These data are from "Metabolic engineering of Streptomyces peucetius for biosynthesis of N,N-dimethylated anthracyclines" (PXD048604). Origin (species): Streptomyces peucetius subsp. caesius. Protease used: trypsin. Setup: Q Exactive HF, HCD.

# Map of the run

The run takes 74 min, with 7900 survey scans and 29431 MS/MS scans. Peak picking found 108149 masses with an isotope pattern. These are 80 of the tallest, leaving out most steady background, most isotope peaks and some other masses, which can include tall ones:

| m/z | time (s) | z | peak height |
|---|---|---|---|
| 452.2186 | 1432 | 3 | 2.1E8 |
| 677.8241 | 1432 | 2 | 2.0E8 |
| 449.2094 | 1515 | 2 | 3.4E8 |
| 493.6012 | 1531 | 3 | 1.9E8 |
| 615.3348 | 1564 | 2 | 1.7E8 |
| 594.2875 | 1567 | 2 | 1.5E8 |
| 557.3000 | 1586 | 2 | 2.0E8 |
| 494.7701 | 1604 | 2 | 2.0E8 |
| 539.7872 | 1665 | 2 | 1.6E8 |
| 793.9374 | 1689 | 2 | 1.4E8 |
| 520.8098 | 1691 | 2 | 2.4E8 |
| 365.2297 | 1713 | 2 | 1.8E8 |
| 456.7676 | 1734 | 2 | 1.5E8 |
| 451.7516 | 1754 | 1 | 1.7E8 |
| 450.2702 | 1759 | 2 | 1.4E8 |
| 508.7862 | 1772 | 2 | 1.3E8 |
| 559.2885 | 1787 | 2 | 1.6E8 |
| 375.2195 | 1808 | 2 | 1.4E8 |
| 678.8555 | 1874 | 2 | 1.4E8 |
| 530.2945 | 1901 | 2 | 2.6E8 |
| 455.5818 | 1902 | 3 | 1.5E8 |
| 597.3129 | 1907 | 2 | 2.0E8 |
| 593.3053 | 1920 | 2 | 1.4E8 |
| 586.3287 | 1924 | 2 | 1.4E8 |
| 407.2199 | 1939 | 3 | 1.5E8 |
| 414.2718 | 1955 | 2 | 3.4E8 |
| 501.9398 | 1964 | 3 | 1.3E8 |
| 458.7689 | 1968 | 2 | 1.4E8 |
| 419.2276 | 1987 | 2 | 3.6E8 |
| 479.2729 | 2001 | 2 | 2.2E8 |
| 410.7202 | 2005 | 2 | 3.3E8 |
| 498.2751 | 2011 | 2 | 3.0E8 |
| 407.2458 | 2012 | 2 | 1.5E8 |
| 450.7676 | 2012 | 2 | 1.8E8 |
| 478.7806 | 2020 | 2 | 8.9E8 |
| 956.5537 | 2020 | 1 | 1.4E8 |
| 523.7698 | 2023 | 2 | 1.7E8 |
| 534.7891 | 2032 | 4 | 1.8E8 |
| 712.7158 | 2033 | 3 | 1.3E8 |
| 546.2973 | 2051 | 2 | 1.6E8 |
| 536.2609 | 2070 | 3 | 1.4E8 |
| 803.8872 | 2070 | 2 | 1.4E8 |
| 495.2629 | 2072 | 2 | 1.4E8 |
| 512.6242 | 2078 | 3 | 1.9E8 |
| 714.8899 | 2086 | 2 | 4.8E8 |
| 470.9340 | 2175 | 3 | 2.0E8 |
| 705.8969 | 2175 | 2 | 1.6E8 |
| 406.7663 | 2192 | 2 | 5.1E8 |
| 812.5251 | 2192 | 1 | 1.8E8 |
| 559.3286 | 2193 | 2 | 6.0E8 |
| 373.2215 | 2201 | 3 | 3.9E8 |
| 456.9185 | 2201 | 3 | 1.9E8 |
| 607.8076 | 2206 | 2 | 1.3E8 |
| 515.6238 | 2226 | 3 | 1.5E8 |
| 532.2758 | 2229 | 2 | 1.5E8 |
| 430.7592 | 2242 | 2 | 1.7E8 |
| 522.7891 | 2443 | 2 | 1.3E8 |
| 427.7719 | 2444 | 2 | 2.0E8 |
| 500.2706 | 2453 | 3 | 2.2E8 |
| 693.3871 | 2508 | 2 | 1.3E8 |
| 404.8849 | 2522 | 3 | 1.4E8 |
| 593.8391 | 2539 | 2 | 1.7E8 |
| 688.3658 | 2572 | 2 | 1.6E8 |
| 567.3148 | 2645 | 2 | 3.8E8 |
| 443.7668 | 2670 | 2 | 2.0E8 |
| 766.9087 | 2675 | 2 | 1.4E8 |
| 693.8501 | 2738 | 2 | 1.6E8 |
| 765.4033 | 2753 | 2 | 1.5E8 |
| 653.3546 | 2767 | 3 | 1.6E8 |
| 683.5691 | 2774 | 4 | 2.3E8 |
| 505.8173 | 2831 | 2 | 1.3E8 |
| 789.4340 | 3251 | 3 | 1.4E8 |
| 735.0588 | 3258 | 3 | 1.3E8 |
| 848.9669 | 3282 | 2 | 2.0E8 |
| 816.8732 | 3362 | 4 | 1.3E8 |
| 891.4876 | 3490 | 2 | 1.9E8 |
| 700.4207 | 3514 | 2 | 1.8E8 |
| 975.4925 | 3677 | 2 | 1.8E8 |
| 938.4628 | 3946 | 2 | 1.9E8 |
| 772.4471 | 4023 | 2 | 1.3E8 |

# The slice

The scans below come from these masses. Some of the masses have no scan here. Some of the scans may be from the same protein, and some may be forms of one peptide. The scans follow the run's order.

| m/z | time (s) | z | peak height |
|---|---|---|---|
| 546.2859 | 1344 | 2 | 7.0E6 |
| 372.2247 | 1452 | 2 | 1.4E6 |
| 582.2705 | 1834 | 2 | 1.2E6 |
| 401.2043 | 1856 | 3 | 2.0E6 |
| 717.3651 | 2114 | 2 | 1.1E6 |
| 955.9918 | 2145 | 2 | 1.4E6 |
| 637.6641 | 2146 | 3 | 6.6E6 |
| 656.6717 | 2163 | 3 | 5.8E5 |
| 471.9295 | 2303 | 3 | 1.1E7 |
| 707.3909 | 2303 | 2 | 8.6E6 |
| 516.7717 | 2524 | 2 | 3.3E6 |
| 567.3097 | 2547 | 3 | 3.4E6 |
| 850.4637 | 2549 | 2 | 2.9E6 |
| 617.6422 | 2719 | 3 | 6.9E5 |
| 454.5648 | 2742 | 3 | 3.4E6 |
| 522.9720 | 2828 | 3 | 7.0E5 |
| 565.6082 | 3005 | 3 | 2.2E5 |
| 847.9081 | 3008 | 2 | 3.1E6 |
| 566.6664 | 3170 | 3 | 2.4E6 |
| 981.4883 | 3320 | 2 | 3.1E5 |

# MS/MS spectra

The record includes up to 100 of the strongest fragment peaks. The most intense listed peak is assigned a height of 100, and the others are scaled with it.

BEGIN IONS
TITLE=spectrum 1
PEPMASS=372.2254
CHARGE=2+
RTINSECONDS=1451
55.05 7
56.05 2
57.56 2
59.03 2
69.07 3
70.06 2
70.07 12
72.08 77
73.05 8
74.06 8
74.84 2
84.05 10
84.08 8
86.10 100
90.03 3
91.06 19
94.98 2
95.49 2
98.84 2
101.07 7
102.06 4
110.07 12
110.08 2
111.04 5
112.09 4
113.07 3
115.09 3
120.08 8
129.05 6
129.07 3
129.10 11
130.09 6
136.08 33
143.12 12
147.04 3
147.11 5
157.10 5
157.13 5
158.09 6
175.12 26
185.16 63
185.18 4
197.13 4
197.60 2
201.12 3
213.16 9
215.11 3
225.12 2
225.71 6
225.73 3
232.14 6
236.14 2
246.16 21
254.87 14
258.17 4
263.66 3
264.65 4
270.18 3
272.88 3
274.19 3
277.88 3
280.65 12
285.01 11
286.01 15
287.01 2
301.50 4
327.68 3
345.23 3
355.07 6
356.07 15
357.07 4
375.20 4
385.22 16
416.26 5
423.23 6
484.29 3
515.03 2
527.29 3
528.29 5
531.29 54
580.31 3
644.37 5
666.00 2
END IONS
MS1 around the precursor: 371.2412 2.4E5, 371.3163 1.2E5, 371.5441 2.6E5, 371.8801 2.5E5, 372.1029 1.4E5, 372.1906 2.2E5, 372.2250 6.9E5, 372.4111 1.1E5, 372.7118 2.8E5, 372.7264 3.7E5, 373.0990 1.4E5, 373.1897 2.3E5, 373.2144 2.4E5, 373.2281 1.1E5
First choice: VLDAVAR
Reliability: more likely than not
Runners-up: VIGVEAR [less likely]
The fragments do not clearly separate these candidates.
Protein: 3-methyl-2-oxobutanoate dehydrogenase (2-methylpropanoyl-transferring) (OGH68_18885, A0ABY6I8L4), if the peptide is right
Fragments explained for the first candidate: 86.10 is imm L/I; 72.08 is imm V; 185.16 is a2; 531.29 is y5; 175.12 is y1; 246.16 is y2; 213.16 is b2; 158.09 is y1-NH3; 416.26 is y4; 112.09 is imm R-NH3; 345.23 is y3

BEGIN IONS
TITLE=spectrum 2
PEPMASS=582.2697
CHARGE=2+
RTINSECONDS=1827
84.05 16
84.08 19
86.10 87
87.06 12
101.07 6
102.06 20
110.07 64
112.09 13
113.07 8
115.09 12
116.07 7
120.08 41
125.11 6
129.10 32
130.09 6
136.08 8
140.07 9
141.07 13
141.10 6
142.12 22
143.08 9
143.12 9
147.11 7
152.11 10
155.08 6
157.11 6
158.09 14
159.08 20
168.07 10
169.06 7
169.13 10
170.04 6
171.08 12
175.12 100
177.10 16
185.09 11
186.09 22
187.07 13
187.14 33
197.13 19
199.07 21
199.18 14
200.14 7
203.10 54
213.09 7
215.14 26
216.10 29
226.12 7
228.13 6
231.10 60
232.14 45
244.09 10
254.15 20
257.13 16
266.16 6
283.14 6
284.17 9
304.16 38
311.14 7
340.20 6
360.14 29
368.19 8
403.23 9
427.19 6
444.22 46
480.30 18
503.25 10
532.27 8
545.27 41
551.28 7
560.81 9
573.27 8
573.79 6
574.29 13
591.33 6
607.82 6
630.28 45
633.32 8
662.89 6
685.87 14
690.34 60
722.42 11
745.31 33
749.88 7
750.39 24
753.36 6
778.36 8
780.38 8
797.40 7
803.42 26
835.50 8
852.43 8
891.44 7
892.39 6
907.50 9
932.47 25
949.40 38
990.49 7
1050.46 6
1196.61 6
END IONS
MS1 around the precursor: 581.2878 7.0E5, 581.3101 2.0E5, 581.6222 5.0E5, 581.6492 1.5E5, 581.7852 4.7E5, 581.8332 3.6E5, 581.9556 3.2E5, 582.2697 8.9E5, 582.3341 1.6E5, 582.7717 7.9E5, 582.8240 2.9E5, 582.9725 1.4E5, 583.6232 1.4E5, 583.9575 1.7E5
First choice: LTGFDGEPDGR
Reliability: almost certain
Peaks accounted for: 175.12 is y1; 86.10 is imm L/I; 444.22 is y4; 232.14 is y2; 630.28 is y6; 120.08 is imm F; 949.40 is y9; 187.14 is a2; 745.31 is y7; 215.14 is b2; 102.06 is imm E; 254.15 is b3-H2O; 197.13 is b2-H2O; 84.05 is imm E-H2O; 158.09 is y1-NH3; 112.09 is imm R-NH3; 573.27 is y5; 892.39 is y8; 427.19 is y4-NH3; 1050.46 is y10; 157.11 is y1-H2O

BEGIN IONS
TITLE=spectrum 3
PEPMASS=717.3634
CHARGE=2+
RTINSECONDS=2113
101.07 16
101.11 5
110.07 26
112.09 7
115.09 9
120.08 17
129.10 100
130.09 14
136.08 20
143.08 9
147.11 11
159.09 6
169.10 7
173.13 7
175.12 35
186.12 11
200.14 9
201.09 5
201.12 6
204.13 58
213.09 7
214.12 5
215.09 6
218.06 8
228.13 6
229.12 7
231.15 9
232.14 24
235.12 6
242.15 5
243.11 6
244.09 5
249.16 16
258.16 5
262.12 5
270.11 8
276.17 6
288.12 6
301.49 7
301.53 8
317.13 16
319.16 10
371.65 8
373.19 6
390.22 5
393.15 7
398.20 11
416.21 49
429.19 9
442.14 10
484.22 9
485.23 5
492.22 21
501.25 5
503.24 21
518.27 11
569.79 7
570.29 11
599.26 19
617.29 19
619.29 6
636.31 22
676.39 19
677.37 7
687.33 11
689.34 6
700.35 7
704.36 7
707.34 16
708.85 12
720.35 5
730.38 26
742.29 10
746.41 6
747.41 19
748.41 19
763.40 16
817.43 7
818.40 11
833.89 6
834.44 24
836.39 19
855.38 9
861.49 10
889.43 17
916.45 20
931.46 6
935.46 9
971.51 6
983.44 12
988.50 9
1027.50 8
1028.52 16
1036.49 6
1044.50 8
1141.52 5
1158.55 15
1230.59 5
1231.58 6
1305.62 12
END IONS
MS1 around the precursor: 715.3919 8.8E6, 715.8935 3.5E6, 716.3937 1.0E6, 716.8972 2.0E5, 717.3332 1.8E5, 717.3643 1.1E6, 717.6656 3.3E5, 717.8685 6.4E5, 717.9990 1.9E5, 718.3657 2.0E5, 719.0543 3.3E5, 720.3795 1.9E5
First choice: KFNQWLNSPDGK
Reliability: almost certain
Peaks accounted for: 129.10 is y1-H2O; 204.13 is y2; 416.21 is y4; 730.38 is y7; 503.24 is y5; 916.45 is y8; 617.29 is y6; 120.08 is imm F; 101.07 is imm Q; 1158.55 is y10; 130.09 is y1-NH3; 1305.62 is y11; 708.85 is prec-NH3^2; 147.11 is y1; 687.33 is b5-NH3; 518.27 is b4; 398.20 is y4-H2O; 186.12 is y2-H2O; 319.16 is y3; 429.19 is int NQW; 1044.50 is y9; 1027.50 is y9-NH3; 270.11 is int PDG; 704.36 is b5; 817.43 is b6; 276.17 is b2; 159.09 is imm W; 373.19 is b3-NH3; 1230.59 is b10; 1141.52 is y10-NH3; 485.23 is y5-H2O; 258.16 is b2-H2O; 390.22 is b3; 501.25 is b4-NH3; 101.11 is a1

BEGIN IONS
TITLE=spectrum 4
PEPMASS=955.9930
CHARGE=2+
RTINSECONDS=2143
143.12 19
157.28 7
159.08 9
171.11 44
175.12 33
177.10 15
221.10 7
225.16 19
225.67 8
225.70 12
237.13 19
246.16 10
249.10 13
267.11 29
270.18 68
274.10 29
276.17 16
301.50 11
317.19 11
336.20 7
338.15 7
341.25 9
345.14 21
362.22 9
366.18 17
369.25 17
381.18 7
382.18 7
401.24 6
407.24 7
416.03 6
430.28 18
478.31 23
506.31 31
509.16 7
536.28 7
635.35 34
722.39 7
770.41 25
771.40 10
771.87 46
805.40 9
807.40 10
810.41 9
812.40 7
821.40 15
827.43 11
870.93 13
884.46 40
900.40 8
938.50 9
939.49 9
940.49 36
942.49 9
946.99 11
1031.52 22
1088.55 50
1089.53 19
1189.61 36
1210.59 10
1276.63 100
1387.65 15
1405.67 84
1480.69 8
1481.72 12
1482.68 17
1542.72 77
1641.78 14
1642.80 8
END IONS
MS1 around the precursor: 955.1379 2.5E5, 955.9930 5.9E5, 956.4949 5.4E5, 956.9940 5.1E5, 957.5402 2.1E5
First choice: AVVVHESTGFGGPGGEIAAR
Reliability: almost certain
Protein: 3-methyl-2-oxobutanoate dehydrogenase (2-methylpropanoyl-transferring) (OGH68_18885, A0ABY6I8L4)
Peaks accounted for: 1276.63 is y14; 1405.67 is y15; 1542.72 is y16; 270.18 is b3; 1088.55 is y12; 771.87 is y16^2; 171.11 is b2; 884.46 is y10; 1189.61 is y13; 635.35 is b6; 175.12 is y1; 506.31 is b5; 267.11 is int HE; 770.41 is y8; 478.31 is a5; 1031.52 is y11; 143.12 is a2; 237.13 is int VH; 430.28 is y4; 369.25 is b4; 366.18 is int VHE; 821.40 is y17^2; 1387.65 is y15-H2O; 1641.78 is y17; 870.93 is y18^2; 249.10 is int HE-H2O; 1481.72 is b16; 317.19 is y3; 946.99 is prec-H2O^2; 827.43 is y9; 246.16 is y2; 341.25 is a4; 159.08 is int TG; 810.41 is y9-NH3; 812.40 is y17-H2O^2; 336.20 is int VVH; 722.39 is b7

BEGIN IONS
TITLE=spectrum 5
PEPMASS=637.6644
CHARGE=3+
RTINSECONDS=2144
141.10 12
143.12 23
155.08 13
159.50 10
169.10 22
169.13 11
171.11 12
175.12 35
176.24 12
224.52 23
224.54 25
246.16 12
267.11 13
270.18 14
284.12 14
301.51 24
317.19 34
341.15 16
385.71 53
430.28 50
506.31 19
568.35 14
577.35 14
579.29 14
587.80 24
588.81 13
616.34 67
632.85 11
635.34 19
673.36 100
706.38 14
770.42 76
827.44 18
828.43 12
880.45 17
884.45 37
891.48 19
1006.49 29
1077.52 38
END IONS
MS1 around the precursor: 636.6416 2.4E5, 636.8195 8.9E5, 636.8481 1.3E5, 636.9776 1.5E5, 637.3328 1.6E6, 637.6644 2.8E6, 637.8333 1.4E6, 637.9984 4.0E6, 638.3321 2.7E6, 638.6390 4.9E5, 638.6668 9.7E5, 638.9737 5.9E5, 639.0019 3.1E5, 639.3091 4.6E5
The same neutral mass as scan 4, in a different charge state and at about the same time. Shared peaks include scan 4's b6, y1, y2, y3, y4, y8, y9 and y10.
First choice: AVVVHESTGFGGPGGEIAAR
Reliability: almost certain
Protein: 3-methyl-2-oxobutanoate dehydrogenase (2-methylpropanoyl-transferring) (OGH68_18885, A0ABY6I8L4)
Peaks accounted for: 673.36 is y7; 770.42 is y8; 616.34 is y6; 385.71 is y8^2; 430.28 is y4; 884.45 is y10; 175.12 is y1; 317.19 is y3; 143.12 is a2; 635.34 is b6; 506.31 is b5; 827.44 is y9; 880.45 is b9; 341.15 is int PGGE; 270.18 is b3; 267.11 is int HE; 155.08 is int GP; 171.11 is b2; 246.16 is y2

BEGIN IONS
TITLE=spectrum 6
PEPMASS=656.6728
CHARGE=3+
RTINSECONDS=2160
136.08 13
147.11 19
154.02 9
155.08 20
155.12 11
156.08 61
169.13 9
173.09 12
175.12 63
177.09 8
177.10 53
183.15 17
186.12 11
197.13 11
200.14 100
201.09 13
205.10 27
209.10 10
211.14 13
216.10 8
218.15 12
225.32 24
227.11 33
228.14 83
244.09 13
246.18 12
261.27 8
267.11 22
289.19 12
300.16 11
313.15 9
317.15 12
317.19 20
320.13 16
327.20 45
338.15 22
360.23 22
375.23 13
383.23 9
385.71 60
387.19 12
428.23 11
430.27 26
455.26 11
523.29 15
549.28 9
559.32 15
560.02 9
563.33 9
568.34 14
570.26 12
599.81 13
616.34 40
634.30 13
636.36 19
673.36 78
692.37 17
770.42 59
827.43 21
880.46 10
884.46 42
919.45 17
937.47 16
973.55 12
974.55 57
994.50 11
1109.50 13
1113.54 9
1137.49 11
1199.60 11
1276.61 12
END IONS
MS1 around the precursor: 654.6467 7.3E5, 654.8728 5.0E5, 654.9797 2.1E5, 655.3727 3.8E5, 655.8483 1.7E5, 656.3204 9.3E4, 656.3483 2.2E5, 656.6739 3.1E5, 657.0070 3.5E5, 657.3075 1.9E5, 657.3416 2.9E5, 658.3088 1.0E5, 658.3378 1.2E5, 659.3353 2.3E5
Relative to scan 4, this peptide measures about 57.03 Da heavier. Recurring here: scan 4's y1, y3, y4, y8, y9, y10 and y14. Moved by the same mass: that scan's b2 to 228.14, b3 to 327.20, b5 to 563.33, b6 to 692.37.
First choice: (cam)-AVVVHESTGFGGPGGEIAAR
Reliability: more likely than not
Protein: 3-methyl-2-oxobutanoate dehydrogenase (2-methylpropanoyl-transferring) (OGH68_18885, A0ABY6I8L4), if the peptide is right
Peaks accounted for: 200.14 is a2; 228.14 is b2; 673.36 is y7; 175.12 is y1; 385.71 is y8^2; 770.42 is y8; 177.10 is int GF-CO; 327.20 is b3; 884.46 is y10; 616.34 is y6; 205.10 is int GF; 430.27 is y4; 267.11 is int HE; 827.43 is y9; 317.19 is y3; 155.08 is int GP; 919.45 is b9-H2O; 692.37 is b6; 937.47 is b9; 559.32 is y5; 244.09 is int GGE; 1276.61 is y14; 300.16 is y6-NH3^2; 880.46 is b8; 563.33 is b5

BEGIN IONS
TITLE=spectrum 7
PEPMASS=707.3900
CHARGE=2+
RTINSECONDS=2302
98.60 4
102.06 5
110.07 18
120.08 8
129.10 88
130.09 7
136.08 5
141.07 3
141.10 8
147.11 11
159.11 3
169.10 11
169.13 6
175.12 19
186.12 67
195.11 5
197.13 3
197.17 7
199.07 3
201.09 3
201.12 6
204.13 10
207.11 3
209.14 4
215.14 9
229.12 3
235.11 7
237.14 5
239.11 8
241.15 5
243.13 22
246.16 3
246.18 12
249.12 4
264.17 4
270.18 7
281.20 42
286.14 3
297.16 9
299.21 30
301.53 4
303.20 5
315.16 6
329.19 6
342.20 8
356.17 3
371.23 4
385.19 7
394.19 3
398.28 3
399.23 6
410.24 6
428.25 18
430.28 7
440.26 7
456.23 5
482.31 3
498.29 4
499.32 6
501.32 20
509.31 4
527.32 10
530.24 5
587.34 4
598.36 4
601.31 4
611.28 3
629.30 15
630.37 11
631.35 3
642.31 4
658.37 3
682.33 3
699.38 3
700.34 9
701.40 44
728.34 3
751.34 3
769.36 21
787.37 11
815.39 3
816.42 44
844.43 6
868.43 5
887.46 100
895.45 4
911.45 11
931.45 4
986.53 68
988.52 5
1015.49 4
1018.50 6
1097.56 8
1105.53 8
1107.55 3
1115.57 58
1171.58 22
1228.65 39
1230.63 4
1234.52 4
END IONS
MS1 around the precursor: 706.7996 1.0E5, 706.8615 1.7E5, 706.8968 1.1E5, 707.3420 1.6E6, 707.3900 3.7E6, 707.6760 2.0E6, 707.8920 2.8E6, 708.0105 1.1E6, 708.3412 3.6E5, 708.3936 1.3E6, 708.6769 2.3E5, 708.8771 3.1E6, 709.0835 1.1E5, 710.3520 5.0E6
First choice: GKLEVADAEAALAR
Reliability: almost certain
Peaks accounted for: 887.46 is y9; 986.53 is y10; 186.12 is b2; 1115.57 is y11; 816.42 is y8; 701.40 is y7; 281.20 is b3-H2O; 1228.65 is y12; 299.21 is b3; 243.13 is int LE; 501.32 is y5; 175.12 is y1; 428.25 is b4; 169.10 is b2-NH3; 527.32 is b5; 215.14 is int LE-CO; 342.20 is int LEV; 1097.56 is y11-H2O; 430.28 is y4; 410.24 is b4-H2O; 201.12 is int EV-CO; 102.06 is imm E; 509.31 is b5-H2O; 598.36 is b6; 895.45 is b9-H2O; 371.23 is int KLE; 229.12 is int EV; 246.16 is y2; 286.14 is int VAD; 201.09 is int AE
Likely co-fragmented peptide: HTFSGVASVESSSGEAFHVGK, charge 3, m/z 707.34; its peaks: 147.11 is y1; 204.13 is y2; 239.11 is b2; 303.20 is y3; 440.26 is y4; 530.24 is b5; 629.30 is b6; 658.37 is y6; 700.34 is b7; 787.37 is b8; 1015.49 is b10; 1018.50 is y10; 1105.53 is y11

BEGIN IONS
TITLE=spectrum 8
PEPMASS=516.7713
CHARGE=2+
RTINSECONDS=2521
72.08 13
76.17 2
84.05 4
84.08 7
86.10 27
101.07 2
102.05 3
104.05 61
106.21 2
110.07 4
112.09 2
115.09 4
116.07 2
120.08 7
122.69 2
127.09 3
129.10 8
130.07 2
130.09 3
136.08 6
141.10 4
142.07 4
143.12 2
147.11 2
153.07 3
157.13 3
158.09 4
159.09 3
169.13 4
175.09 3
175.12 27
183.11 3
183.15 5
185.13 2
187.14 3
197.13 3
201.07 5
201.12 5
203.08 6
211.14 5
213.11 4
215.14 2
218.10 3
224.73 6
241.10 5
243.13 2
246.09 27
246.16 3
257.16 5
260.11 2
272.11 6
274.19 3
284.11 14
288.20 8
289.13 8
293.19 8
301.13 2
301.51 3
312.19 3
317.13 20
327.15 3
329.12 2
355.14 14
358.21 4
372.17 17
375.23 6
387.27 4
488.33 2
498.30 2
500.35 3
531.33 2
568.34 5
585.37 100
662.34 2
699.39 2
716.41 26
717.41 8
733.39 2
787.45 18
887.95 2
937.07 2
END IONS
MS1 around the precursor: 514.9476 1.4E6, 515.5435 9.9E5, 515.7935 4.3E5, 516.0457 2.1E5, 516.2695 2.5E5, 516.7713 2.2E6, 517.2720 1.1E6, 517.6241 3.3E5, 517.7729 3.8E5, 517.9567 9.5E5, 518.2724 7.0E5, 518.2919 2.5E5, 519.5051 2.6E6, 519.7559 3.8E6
First choice: GGMAMPITVR
Reliability: almost certain
Protein: 3-methyl-2-oxobutanoate dehydrogenase (2-methylpropanoyl-transferring) (OGH68_18885, A0ABY6I8L4)
Peaks accounted for: 585.37 is y5; 104.05 is imm M; 175.12 is y1; 86.10 is imm L/I; 246.09 is b3; 716.41 is y6; 317.13 is b4; 787.45 is y7; 72.08 is imm V; 293.19 is y5^2; 289.13 is a4; 203.08 is int MA; 375.23 is y3; 201.12 is int TV; 211.14 is int PI; 257.16 is y2-NH3; 183.15 is int PI-CO; 568.34 is y5-NH3; 158.09 is y1-NH3; 358.21 is y3-NH3; 218.10 is a3; 274.19 is y2; 312.19 is int PIT; 187.14 is int IT-CO; 175.09 is int MA-CO; 183.11 is int TV-H2O; 197.13 is int IT-H2O; 699.39 is y6-NH3; 112.09 is imm R-NH3; 215.14 is int IT; 260.11 is int GMA

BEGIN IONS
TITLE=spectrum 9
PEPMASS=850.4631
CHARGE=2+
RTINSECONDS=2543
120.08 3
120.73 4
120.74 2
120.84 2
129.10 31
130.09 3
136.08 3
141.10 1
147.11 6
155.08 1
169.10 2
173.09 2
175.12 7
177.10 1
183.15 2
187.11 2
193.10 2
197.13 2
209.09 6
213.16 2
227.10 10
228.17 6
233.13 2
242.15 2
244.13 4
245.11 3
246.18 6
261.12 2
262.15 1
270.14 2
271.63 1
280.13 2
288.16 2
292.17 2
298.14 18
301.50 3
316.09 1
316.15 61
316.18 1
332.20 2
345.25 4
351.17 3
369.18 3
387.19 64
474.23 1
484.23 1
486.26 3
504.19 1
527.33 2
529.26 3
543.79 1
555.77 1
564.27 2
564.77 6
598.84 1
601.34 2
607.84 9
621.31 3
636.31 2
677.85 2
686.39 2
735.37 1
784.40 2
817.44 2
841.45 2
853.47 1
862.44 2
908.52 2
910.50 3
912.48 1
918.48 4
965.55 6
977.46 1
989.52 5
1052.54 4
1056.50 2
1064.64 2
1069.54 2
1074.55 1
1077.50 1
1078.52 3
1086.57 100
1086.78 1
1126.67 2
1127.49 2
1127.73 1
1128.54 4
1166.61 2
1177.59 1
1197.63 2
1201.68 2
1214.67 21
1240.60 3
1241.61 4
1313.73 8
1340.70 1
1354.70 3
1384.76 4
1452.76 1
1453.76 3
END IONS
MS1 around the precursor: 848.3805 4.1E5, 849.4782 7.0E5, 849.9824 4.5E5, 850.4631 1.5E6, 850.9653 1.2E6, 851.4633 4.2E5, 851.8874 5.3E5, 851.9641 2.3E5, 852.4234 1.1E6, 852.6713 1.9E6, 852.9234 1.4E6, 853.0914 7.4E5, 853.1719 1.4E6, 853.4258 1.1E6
First choice: (ac)-TTAAVKPATMAQALQR
Reliability: almost certain
Protein: 3-methyl-2-oxobutanoate dehydrogenase (2-methylpropanoyl-transferring) (OGH68_18885, A0ABY6I8L4)
Peaks accounted for: 1086.57 is y10; 387.19 is b4; 316.15 is b3; 1214.67 is y11; 298.14 is b3-H2O; 227.10 is b2-H2O; 607.84 is y11^2; 1313.73 is y12; 175.12 is y1; 228.17 is int VK; 989.52 is y9; 244.13 is int TAA; 918.48 is y8; 1384.76 is y13; 486.26 is b5; 369.18 is b4-H2O; 245.11 is b2; 270.14 is int PAT; 288.16 is a3; 817.44 is y7; 169.10 is int PA; 686.39 is y6; 173.09 is int TA; 1069.54 is y10-NH3; 841.45 is prec-H2O^2; 1197.63 is y11-NH3; 242.15 is int LQ; 155.08 is int TA-H2O; 598.84 is y11-H2O^2; 543.79 is y10^2; 141.10 is int PA-CO

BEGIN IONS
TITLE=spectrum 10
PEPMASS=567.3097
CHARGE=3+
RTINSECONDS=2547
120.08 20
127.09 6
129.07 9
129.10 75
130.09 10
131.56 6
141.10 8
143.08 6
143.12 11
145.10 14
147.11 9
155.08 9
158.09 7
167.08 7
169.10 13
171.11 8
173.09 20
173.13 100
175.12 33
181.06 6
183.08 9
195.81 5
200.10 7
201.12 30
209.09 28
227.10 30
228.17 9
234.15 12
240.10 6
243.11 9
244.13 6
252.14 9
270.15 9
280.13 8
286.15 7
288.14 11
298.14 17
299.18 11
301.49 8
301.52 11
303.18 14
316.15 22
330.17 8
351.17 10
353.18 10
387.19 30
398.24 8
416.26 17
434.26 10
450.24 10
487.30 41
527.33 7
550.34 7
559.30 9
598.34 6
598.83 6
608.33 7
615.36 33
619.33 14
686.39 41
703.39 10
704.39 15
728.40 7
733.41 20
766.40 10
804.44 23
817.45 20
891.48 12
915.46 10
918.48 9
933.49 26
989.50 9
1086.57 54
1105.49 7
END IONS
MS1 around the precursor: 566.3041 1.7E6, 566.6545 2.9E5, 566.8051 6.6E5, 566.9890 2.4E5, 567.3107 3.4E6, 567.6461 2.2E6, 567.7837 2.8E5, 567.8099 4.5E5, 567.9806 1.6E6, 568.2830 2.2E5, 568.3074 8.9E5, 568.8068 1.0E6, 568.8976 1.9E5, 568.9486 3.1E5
Same neutral mass as scan 9, in a different charge state and at about the same time. The peaks in common include that scan's b3, b4, y1, y6, y8 and y10.
First choice: (ac)-TTAAVKPATMAQALQR
Reliability: almost certain
Protein: 3-methyl-2-oxobutanoate dehydrogenase (2-methylpropanoyl-transferring) (OGH68_18885, A0ABY6I8L4)
Peaks accounted for: 1086.57 is y10; 487.30 is y4; 686.39 is y6; 615.36 is y5; 175.12 is y1; 227.10 is b2-H2O; 387.19 is b4; 316.15 is b3; 416.26 is y3; 298.14 is b3-H2O; 303.18 is y2; 918.48 is y8; 270.15 is int PAT; 252.14 is int PAT-H2O; 398.24 is int KPAT; 286.15 is y2-NH3; 158.09 is y1-NH3; 244.13 is int TAA; 598.34 is y5-NH3; 598.83 is y11-H2O^2

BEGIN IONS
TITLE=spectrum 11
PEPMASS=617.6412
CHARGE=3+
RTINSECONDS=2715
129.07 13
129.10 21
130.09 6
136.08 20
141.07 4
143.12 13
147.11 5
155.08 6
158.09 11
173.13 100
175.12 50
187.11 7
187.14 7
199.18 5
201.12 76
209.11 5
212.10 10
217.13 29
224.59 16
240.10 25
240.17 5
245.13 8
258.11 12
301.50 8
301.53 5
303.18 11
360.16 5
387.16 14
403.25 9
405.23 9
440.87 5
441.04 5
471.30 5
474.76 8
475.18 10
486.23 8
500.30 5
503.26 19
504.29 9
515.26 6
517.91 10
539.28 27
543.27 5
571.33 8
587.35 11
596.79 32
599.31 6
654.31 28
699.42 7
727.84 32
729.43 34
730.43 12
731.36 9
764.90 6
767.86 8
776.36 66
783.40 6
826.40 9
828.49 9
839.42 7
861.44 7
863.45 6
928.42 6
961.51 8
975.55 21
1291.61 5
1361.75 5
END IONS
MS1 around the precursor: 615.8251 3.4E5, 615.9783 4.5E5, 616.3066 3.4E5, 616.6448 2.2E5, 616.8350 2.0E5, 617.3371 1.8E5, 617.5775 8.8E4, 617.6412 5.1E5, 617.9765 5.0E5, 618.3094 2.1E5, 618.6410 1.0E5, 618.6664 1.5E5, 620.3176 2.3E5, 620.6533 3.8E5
First choice: SLVPFDDETVC(cam)ASVRR
Reliability: almost certain
Protein: 3-methyl-2-oxobutanoate dehydrogenase (2-methylpropanoyl-transferring) (OGH68_18885, A0ABY6I8L4)
Peaks accounted for: 173.13 is a2; 201.12 is b2; 776.36 is y13^2; 175.12 is y1; 727.84 is y12^2; 596.79 is y10^2; 217.13 is int PF-CO; 654.31 is y11^2; 539.28 is y9^2; 158.09 is y1-NH3; 475.18 is int PFDD; 517.91 is y13^3; 731.36 is y6-NH3; 571.33 is y5-NH3; 245.13 is int PF; 767.86 is y13-NH3^2; 474.76 is y8^2; 187.11 is int SV; 360.16 is int PFD; 500.30 is y4-NH3

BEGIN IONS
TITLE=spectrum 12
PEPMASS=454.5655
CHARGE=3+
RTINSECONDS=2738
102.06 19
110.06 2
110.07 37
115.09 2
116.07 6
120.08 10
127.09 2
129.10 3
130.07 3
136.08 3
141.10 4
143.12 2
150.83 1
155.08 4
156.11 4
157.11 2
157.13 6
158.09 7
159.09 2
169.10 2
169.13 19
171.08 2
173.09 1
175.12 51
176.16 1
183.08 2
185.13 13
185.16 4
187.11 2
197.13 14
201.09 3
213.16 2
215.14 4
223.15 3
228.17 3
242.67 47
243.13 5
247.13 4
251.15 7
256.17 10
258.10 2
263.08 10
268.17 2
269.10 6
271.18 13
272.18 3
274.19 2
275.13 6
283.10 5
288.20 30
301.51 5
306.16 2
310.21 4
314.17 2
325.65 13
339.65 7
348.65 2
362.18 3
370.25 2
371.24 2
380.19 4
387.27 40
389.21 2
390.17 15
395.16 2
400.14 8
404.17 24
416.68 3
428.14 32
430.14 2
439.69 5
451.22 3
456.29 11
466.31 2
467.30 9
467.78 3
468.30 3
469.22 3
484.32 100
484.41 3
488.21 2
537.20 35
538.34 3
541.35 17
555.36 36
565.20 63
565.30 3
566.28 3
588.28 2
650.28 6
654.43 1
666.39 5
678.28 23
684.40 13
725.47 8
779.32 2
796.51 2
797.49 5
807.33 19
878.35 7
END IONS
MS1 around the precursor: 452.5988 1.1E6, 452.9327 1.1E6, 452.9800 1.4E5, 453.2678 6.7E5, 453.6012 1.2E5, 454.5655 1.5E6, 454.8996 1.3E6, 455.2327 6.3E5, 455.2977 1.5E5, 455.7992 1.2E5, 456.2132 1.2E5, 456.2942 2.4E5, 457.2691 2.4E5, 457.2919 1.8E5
First choice: C(pyrocam)FHHLEAPVLR
Reliability: more likely than not
Protein: 3-methyl-2-oxobutanoate dehydrogenase (2-methylpropanoyl-transferring) (OGH68_18885, A0ABY6I8L4), if the peptide is right
Peaks accounted for: 484.32 is y4; 565.20 is b4; 175.12 is y1; 242.67 is y4^2; 387.27 is y3; 110.07 is imm H; 555.36 is y5; 537.20 is a4; 428.14 is b3; 288.20 is y2; 404.17 is b6^2; 678.28 is b5; 169.13 is int PV-CO; 102.06 is imm E; 807.33 is b6; 197.13 is int PV; 684.40 is y6; 271.18 is y2-NH3; 120.08 is imm F; 263.08 is a2; 467.30 is y4-NH3; 400.14 is a3; 339.65 is b5^2; 251.15 is int HL; 158.09 is y1-NH3; 878.35 is b7; 650.28 is a5; 275.13 is int HH; 666.39 is y6-H2O; 439.69 is b7^2; 797.49 is y7; 243.13 is int LE; 283.10 is b4^2; 310.21 is int PVL; 141.10 is int AP-CO; 215.14 is int LE-CO; 185.16 is int VL-CO; 380.19 is int HLE; 247.13 is int HH-CO; 467.78 is y8^2; 362.18 is int HLE-H2O; 538.34 is y5-NH3; 201.09 is int EA; 223.15 is int HL-CO; 169.10 is int AP; 157.11 is y1-H2O; 466.31 is y4-H2O; 268.17 is int APV; 488.21 is b8^2; 314.17 is int LEA; 213.16 is int VL; 370.25 is y3-NH3; 395.16 is b6-H2O^2; 183.08 is int EA-H2O; 173.09 is int EA-CO

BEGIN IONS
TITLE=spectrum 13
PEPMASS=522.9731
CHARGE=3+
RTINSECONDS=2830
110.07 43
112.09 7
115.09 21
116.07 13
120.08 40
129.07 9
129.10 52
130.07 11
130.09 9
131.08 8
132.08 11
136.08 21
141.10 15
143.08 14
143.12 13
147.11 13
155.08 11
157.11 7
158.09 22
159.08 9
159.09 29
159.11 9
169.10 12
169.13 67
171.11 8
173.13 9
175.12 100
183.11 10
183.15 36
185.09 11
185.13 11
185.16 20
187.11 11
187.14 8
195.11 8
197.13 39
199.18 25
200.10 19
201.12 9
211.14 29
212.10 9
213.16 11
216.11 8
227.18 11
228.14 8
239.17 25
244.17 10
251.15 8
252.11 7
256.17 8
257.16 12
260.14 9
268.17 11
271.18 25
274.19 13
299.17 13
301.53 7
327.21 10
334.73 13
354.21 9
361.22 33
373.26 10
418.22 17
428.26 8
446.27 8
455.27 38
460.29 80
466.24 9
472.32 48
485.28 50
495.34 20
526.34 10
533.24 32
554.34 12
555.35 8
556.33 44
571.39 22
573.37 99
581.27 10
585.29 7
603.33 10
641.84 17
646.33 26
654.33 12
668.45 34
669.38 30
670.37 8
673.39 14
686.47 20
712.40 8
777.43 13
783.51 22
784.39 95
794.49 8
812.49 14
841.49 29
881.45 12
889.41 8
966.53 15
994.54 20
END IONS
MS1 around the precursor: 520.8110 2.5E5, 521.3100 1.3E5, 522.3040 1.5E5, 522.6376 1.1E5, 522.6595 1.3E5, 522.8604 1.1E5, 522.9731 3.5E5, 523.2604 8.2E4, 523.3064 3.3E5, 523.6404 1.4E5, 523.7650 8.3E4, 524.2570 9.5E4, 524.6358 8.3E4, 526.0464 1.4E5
First choice: RLGQVDDPLLVSVR
Reliability: almost certain
Peaks accounted for: 175.12 is y1; 573.37 is y5; 784.39 is b7; 460.29 is y4; 455.27 is b4; 668.45 is y6-H2O; 361.22 is y3; 669.38 is b6; 783.51 is y7; 158.09 is y1-NH3; 686.47 is y6; 994.54 is b9; 334.73 is y6-H2O^2; 274.19 is y2; 554.34 is b5; 881.45 is b8; 257.16 is y2-NH3; 526.34 is a5; 327.21 is b3; 228.14 is b4^2; 112.09 is imm R-NH3; 157.11 is y1-H2O
Likely co-fragmented peptide: AAGVVLLKPASPGTGVIAGGPVR, charge 4, m/z 522.57; its peaks: 143.08 is b2; 200.10 is b3; 299.17 is b4; 428.26 is y4; 485.28 is y5

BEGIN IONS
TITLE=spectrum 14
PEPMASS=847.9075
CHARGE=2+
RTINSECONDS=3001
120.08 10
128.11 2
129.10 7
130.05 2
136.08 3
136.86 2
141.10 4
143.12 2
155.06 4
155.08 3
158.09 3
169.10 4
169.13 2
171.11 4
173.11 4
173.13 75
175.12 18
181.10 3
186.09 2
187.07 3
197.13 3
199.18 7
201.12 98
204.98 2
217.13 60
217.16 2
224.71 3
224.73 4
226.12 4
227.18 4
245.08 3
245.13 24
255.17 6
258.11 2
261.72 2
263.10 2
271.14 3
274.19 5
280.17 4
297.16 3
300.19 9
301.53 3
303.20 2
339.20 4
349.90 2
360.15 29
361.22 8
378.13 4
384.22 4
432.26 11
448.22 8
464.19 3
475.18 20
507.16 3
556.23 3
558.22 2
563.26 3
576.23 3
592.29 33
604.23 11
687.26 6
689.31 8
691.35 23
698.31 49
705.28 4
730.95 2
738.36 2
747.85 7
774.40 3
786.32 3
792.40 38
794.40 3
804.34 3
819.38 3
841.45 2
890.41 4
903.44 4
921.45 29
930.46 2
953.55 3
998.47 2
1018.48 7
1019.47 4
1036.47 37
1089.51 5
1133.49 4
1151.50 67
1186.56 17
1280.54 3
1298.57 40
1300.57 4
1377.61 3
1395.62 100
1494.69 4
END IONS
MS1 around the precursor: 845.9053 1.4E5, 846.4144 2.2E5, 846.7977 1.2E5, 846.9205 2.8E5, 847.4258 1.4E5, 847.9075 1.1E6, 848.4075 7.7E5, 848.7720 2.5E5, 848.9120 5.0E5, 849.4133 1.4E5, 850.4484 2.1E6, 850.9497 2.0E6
Relative to scan 11, this peptide measures about 156.10 Da lighter. Recurring here: scan 11's b2 and y1. Moved by the same mass, divided by the ion's charge: scan 11's y13^2 to 698.31 (y12^2 here).
First choice: SLVPFDDETVC(cam)ASVR
Reliability: almost certain
Protein: 3-methyl-2-oxobutanoate dehydrogenase (2-methylpropanoyl-transferring) (OGH68_18885, A0ABY6I8L4)
Peaks accounted for: 1395.62 is y12; 201.12 is b2; 173.13 is a2; 1151.50 is y10; 217.13 is int PF-CO; 698.31 is y12^2; 1298.57 is y11; 792.40 is y7; 1036.47 is y9; 592.29 is y5; 921.45 is y8; 360.15 is int PFD; 245.13 is int PF; 691.35 is y6; 475.18 is int PFDD; 175.12 is y1; 432.26 is y4; 120.08 is imm F; 300.19 is b3; 361.22 is y3; 689.31 is y12-H2O^2; 747.85 is y13^2; 274.19 is y2; 903.44 is y8-H2O; 1133.49 is y10-H2O; 705.28 is int PFDDET; 378.13 is int FDD; 1494.69 is y13; 1377.61 is y12-H2O; 197.13 is int VP; 158.09 is y1-NH3; 774.40 is y7-H2O; 245.08 is int DE; 263.10 is int FD; 169.13 is int VP-CO

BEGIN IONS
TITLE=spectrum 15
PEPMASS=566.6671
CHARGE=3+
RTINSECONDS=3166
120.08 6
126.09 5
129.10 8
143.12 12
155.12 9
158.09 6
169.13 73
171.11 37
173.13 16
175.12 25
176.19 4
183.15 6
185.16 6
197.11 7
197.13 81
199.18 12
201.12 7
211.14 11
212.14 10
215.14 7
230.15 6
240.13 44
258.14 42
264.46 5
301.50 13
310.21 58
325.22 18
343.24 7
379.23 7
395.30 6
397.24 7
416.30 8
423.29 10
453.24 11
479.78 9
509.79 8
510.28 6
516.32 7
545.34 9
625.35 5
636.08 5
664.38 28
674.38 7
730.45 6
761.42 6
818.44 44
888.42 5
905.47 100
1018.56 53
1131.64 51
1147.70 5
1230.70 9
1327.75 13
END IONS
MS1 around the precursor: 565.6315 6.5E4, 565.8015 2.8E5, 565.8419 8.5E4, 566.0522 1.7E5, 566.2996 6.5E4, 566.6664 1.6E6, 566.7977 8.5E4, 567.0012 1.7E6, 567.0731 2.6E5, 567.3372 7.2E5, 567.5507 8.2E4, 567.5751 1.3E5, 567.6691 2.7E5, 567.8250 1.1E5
First choice: LGSLPVLLSGSEELKR
Reliability: almost certain
Peaks accounted for: 905.47 is y8; 197.13 is int PV; 169.13 is int PV-CO; 310.21 is int LPV; 1018.56 is y9; 1131.64 is y10; 240.13 is b3-H2O; 818.44 is y7; 258.14 is b3; 171.11 is b2; 664.38 is y12^2; 175.12 is y1; 173.13 is int SL-CO; 1327.75 is y12; 143.12 is a2; 211.14 is int LP; 453.24 is y8^2; 423.29 is int LPVL; 1230.70 is y11; 545.34 is y4; 416.30 is y3; 674.38 is y5; 201.12 is int SL; 761.42 is y6; 183.15 is int LP-CO; 230.15 is a3; 158.09 is y1-NH3

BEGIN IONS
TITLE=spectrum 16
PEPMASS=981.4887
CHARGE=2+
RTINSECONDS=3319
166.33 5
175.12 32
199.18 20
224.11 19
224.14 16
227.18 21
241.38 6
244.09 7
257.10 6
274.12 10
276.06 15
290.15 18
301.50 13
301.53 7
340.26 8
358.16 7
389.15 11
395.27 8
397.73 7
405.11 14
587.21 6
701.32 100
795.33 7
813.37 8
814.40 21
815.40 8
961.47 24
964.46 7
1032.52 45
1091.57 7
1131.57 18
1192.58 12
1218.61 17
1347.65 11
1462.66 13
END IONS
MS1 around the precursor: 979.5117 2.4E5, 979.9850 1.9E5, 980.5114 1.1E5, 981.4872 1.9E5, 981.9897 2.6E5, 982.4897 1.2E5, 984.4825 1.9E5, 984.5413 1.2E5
First choice: LIIC(cam)DESVAFIPAQDDR
Reliability: almost certain
Peaks accounted for: 701.32 is y6; 1032.52 is y9; 175.12 is y1; 961.47 is y8; 814.40 is y7; 227.18 is b2; 199.18 is a2; 290.15 is y2; 1131.57 is y10; 1218.61 is y11; 276.06 is int C(cam)D; 405.11 is int C(cam)DE; 1462.66 is y13; 389.15 is int IC(cam)D; 1347.65 is y12; 274.12 is int IC(cam); 813.37 is b7-H2O; 340.26 is b3; 244.09 is int QD

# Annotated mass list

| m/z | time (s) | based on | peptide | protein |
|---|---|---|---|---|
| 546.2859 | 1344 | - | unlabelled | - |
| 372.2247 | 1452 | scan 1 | VLDAVAR (uncertain) | 3-methyl-2-oxobutanoate dehydrogenase (2-methylpropanoyl-transferring) (A0ABY6I8L4), if the peptide is right |
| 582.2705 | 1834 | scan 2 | LTGFDGEPDGR | - |
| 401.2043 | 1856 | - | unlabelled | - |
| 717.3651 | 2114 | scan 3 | KFNQWLNSPDGK | - |
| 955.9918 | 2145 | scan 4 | AVVVHESTGFGGPGGEIAAR | 3-methyl-2-oxobutanoate dehydrogenase (2-methylpropanoyl-transferring) (A0ABY6I8L4) |
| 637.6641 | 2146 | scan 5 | AVVVHESTGFGGPGGEIAAR | 3-methyl-2-oxobutanoate dehydrogenase (2-methylpropanoyl-transferring) (A0ABY6I8L4) |
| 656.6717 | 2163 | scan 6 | (cam)-AVVVHESTGFGGPGGEIAAR (uncertain) | 3-methyl-2-oxobutanoate dehydrogenase (2-methylpropanoyl-transferring) (A0ABY6I8L4), if the peptide is right |
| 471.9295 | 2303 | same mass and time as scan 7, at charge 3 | GKLEVADAEAALAR | - |
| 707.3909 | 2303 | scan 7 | GKLEVADAEAALAR | - |
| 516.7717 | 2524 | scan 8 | GGMAMPITVR | 3-methyl-2-oxobutanoate dehydrogenase (2-methylpropanoyl-transferring) (A0ABY6I8L4) |
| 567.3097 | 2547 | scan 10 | (ac)-TTAAVKPATMAQALQR | 3-methyl-2-oxobutanoate dehydrogenase (2-methylpropanoyl-transferring) (A0ABY6I8L4) |
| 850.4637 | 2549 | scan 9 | (ac)-TTAAVKPATMAQALQR | 3-methyl-2-oxobutanoate dehydrogenase (2-methylpropanoyl-transferring) (A0ABY6I8L4) |
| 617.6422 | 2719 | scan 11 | SLVPFDDETVC(cam)ASVRR | 3-methyl-2-oxobutanoate dehydrogenase (2-methylpropanoyl-transferring) (A0ABY6I8L4) |
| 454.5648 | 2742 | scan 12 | C(pyrocam)FHHLEAPVLR (uncertain) | 3-methyl-2-oxobutanoate dehydrogenase (2-methylpropanoyl-transferring) (A0ABY6I8L4), if the peptide is right |
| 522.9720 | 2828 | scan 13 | RLGQVDDPLLVSVR | - |
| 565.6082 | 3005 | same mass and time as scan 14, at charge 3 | SLVPFDDETVC(cam)ASVR | 3-methyl-2-oxobutanoate dehydrogenase (2-methylpropanoyl-transferring) (A0ABY6I8L4) |
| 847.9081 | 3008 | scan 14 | SLVPFDDETVC(cam)ASVR | 3-methyl-2-oxobutanoate dehydrogenase (2-methylpropanoyl-transferring) (A0ABY6I8L4) |
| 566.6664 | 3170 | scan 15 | LGSLPVLLSGSEELKR | - |
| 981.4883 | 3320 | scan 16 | LIIC(cam)DESVAFIPAQDDR | - |

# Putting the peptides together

- Scans 4, 5, 8, 9, 10, 11 and 14: 5 peptides of 3-methyl-2-oxobutanoate dehydrogenase (2-methylpropanoyl-transferring) (OGH68_18885, A0ABY6I8L4). These scans cover residues 2-17, 112-121, 244-259 and 263-282 of its 334 residues. Scans 1, 6 and 12 may belong here too.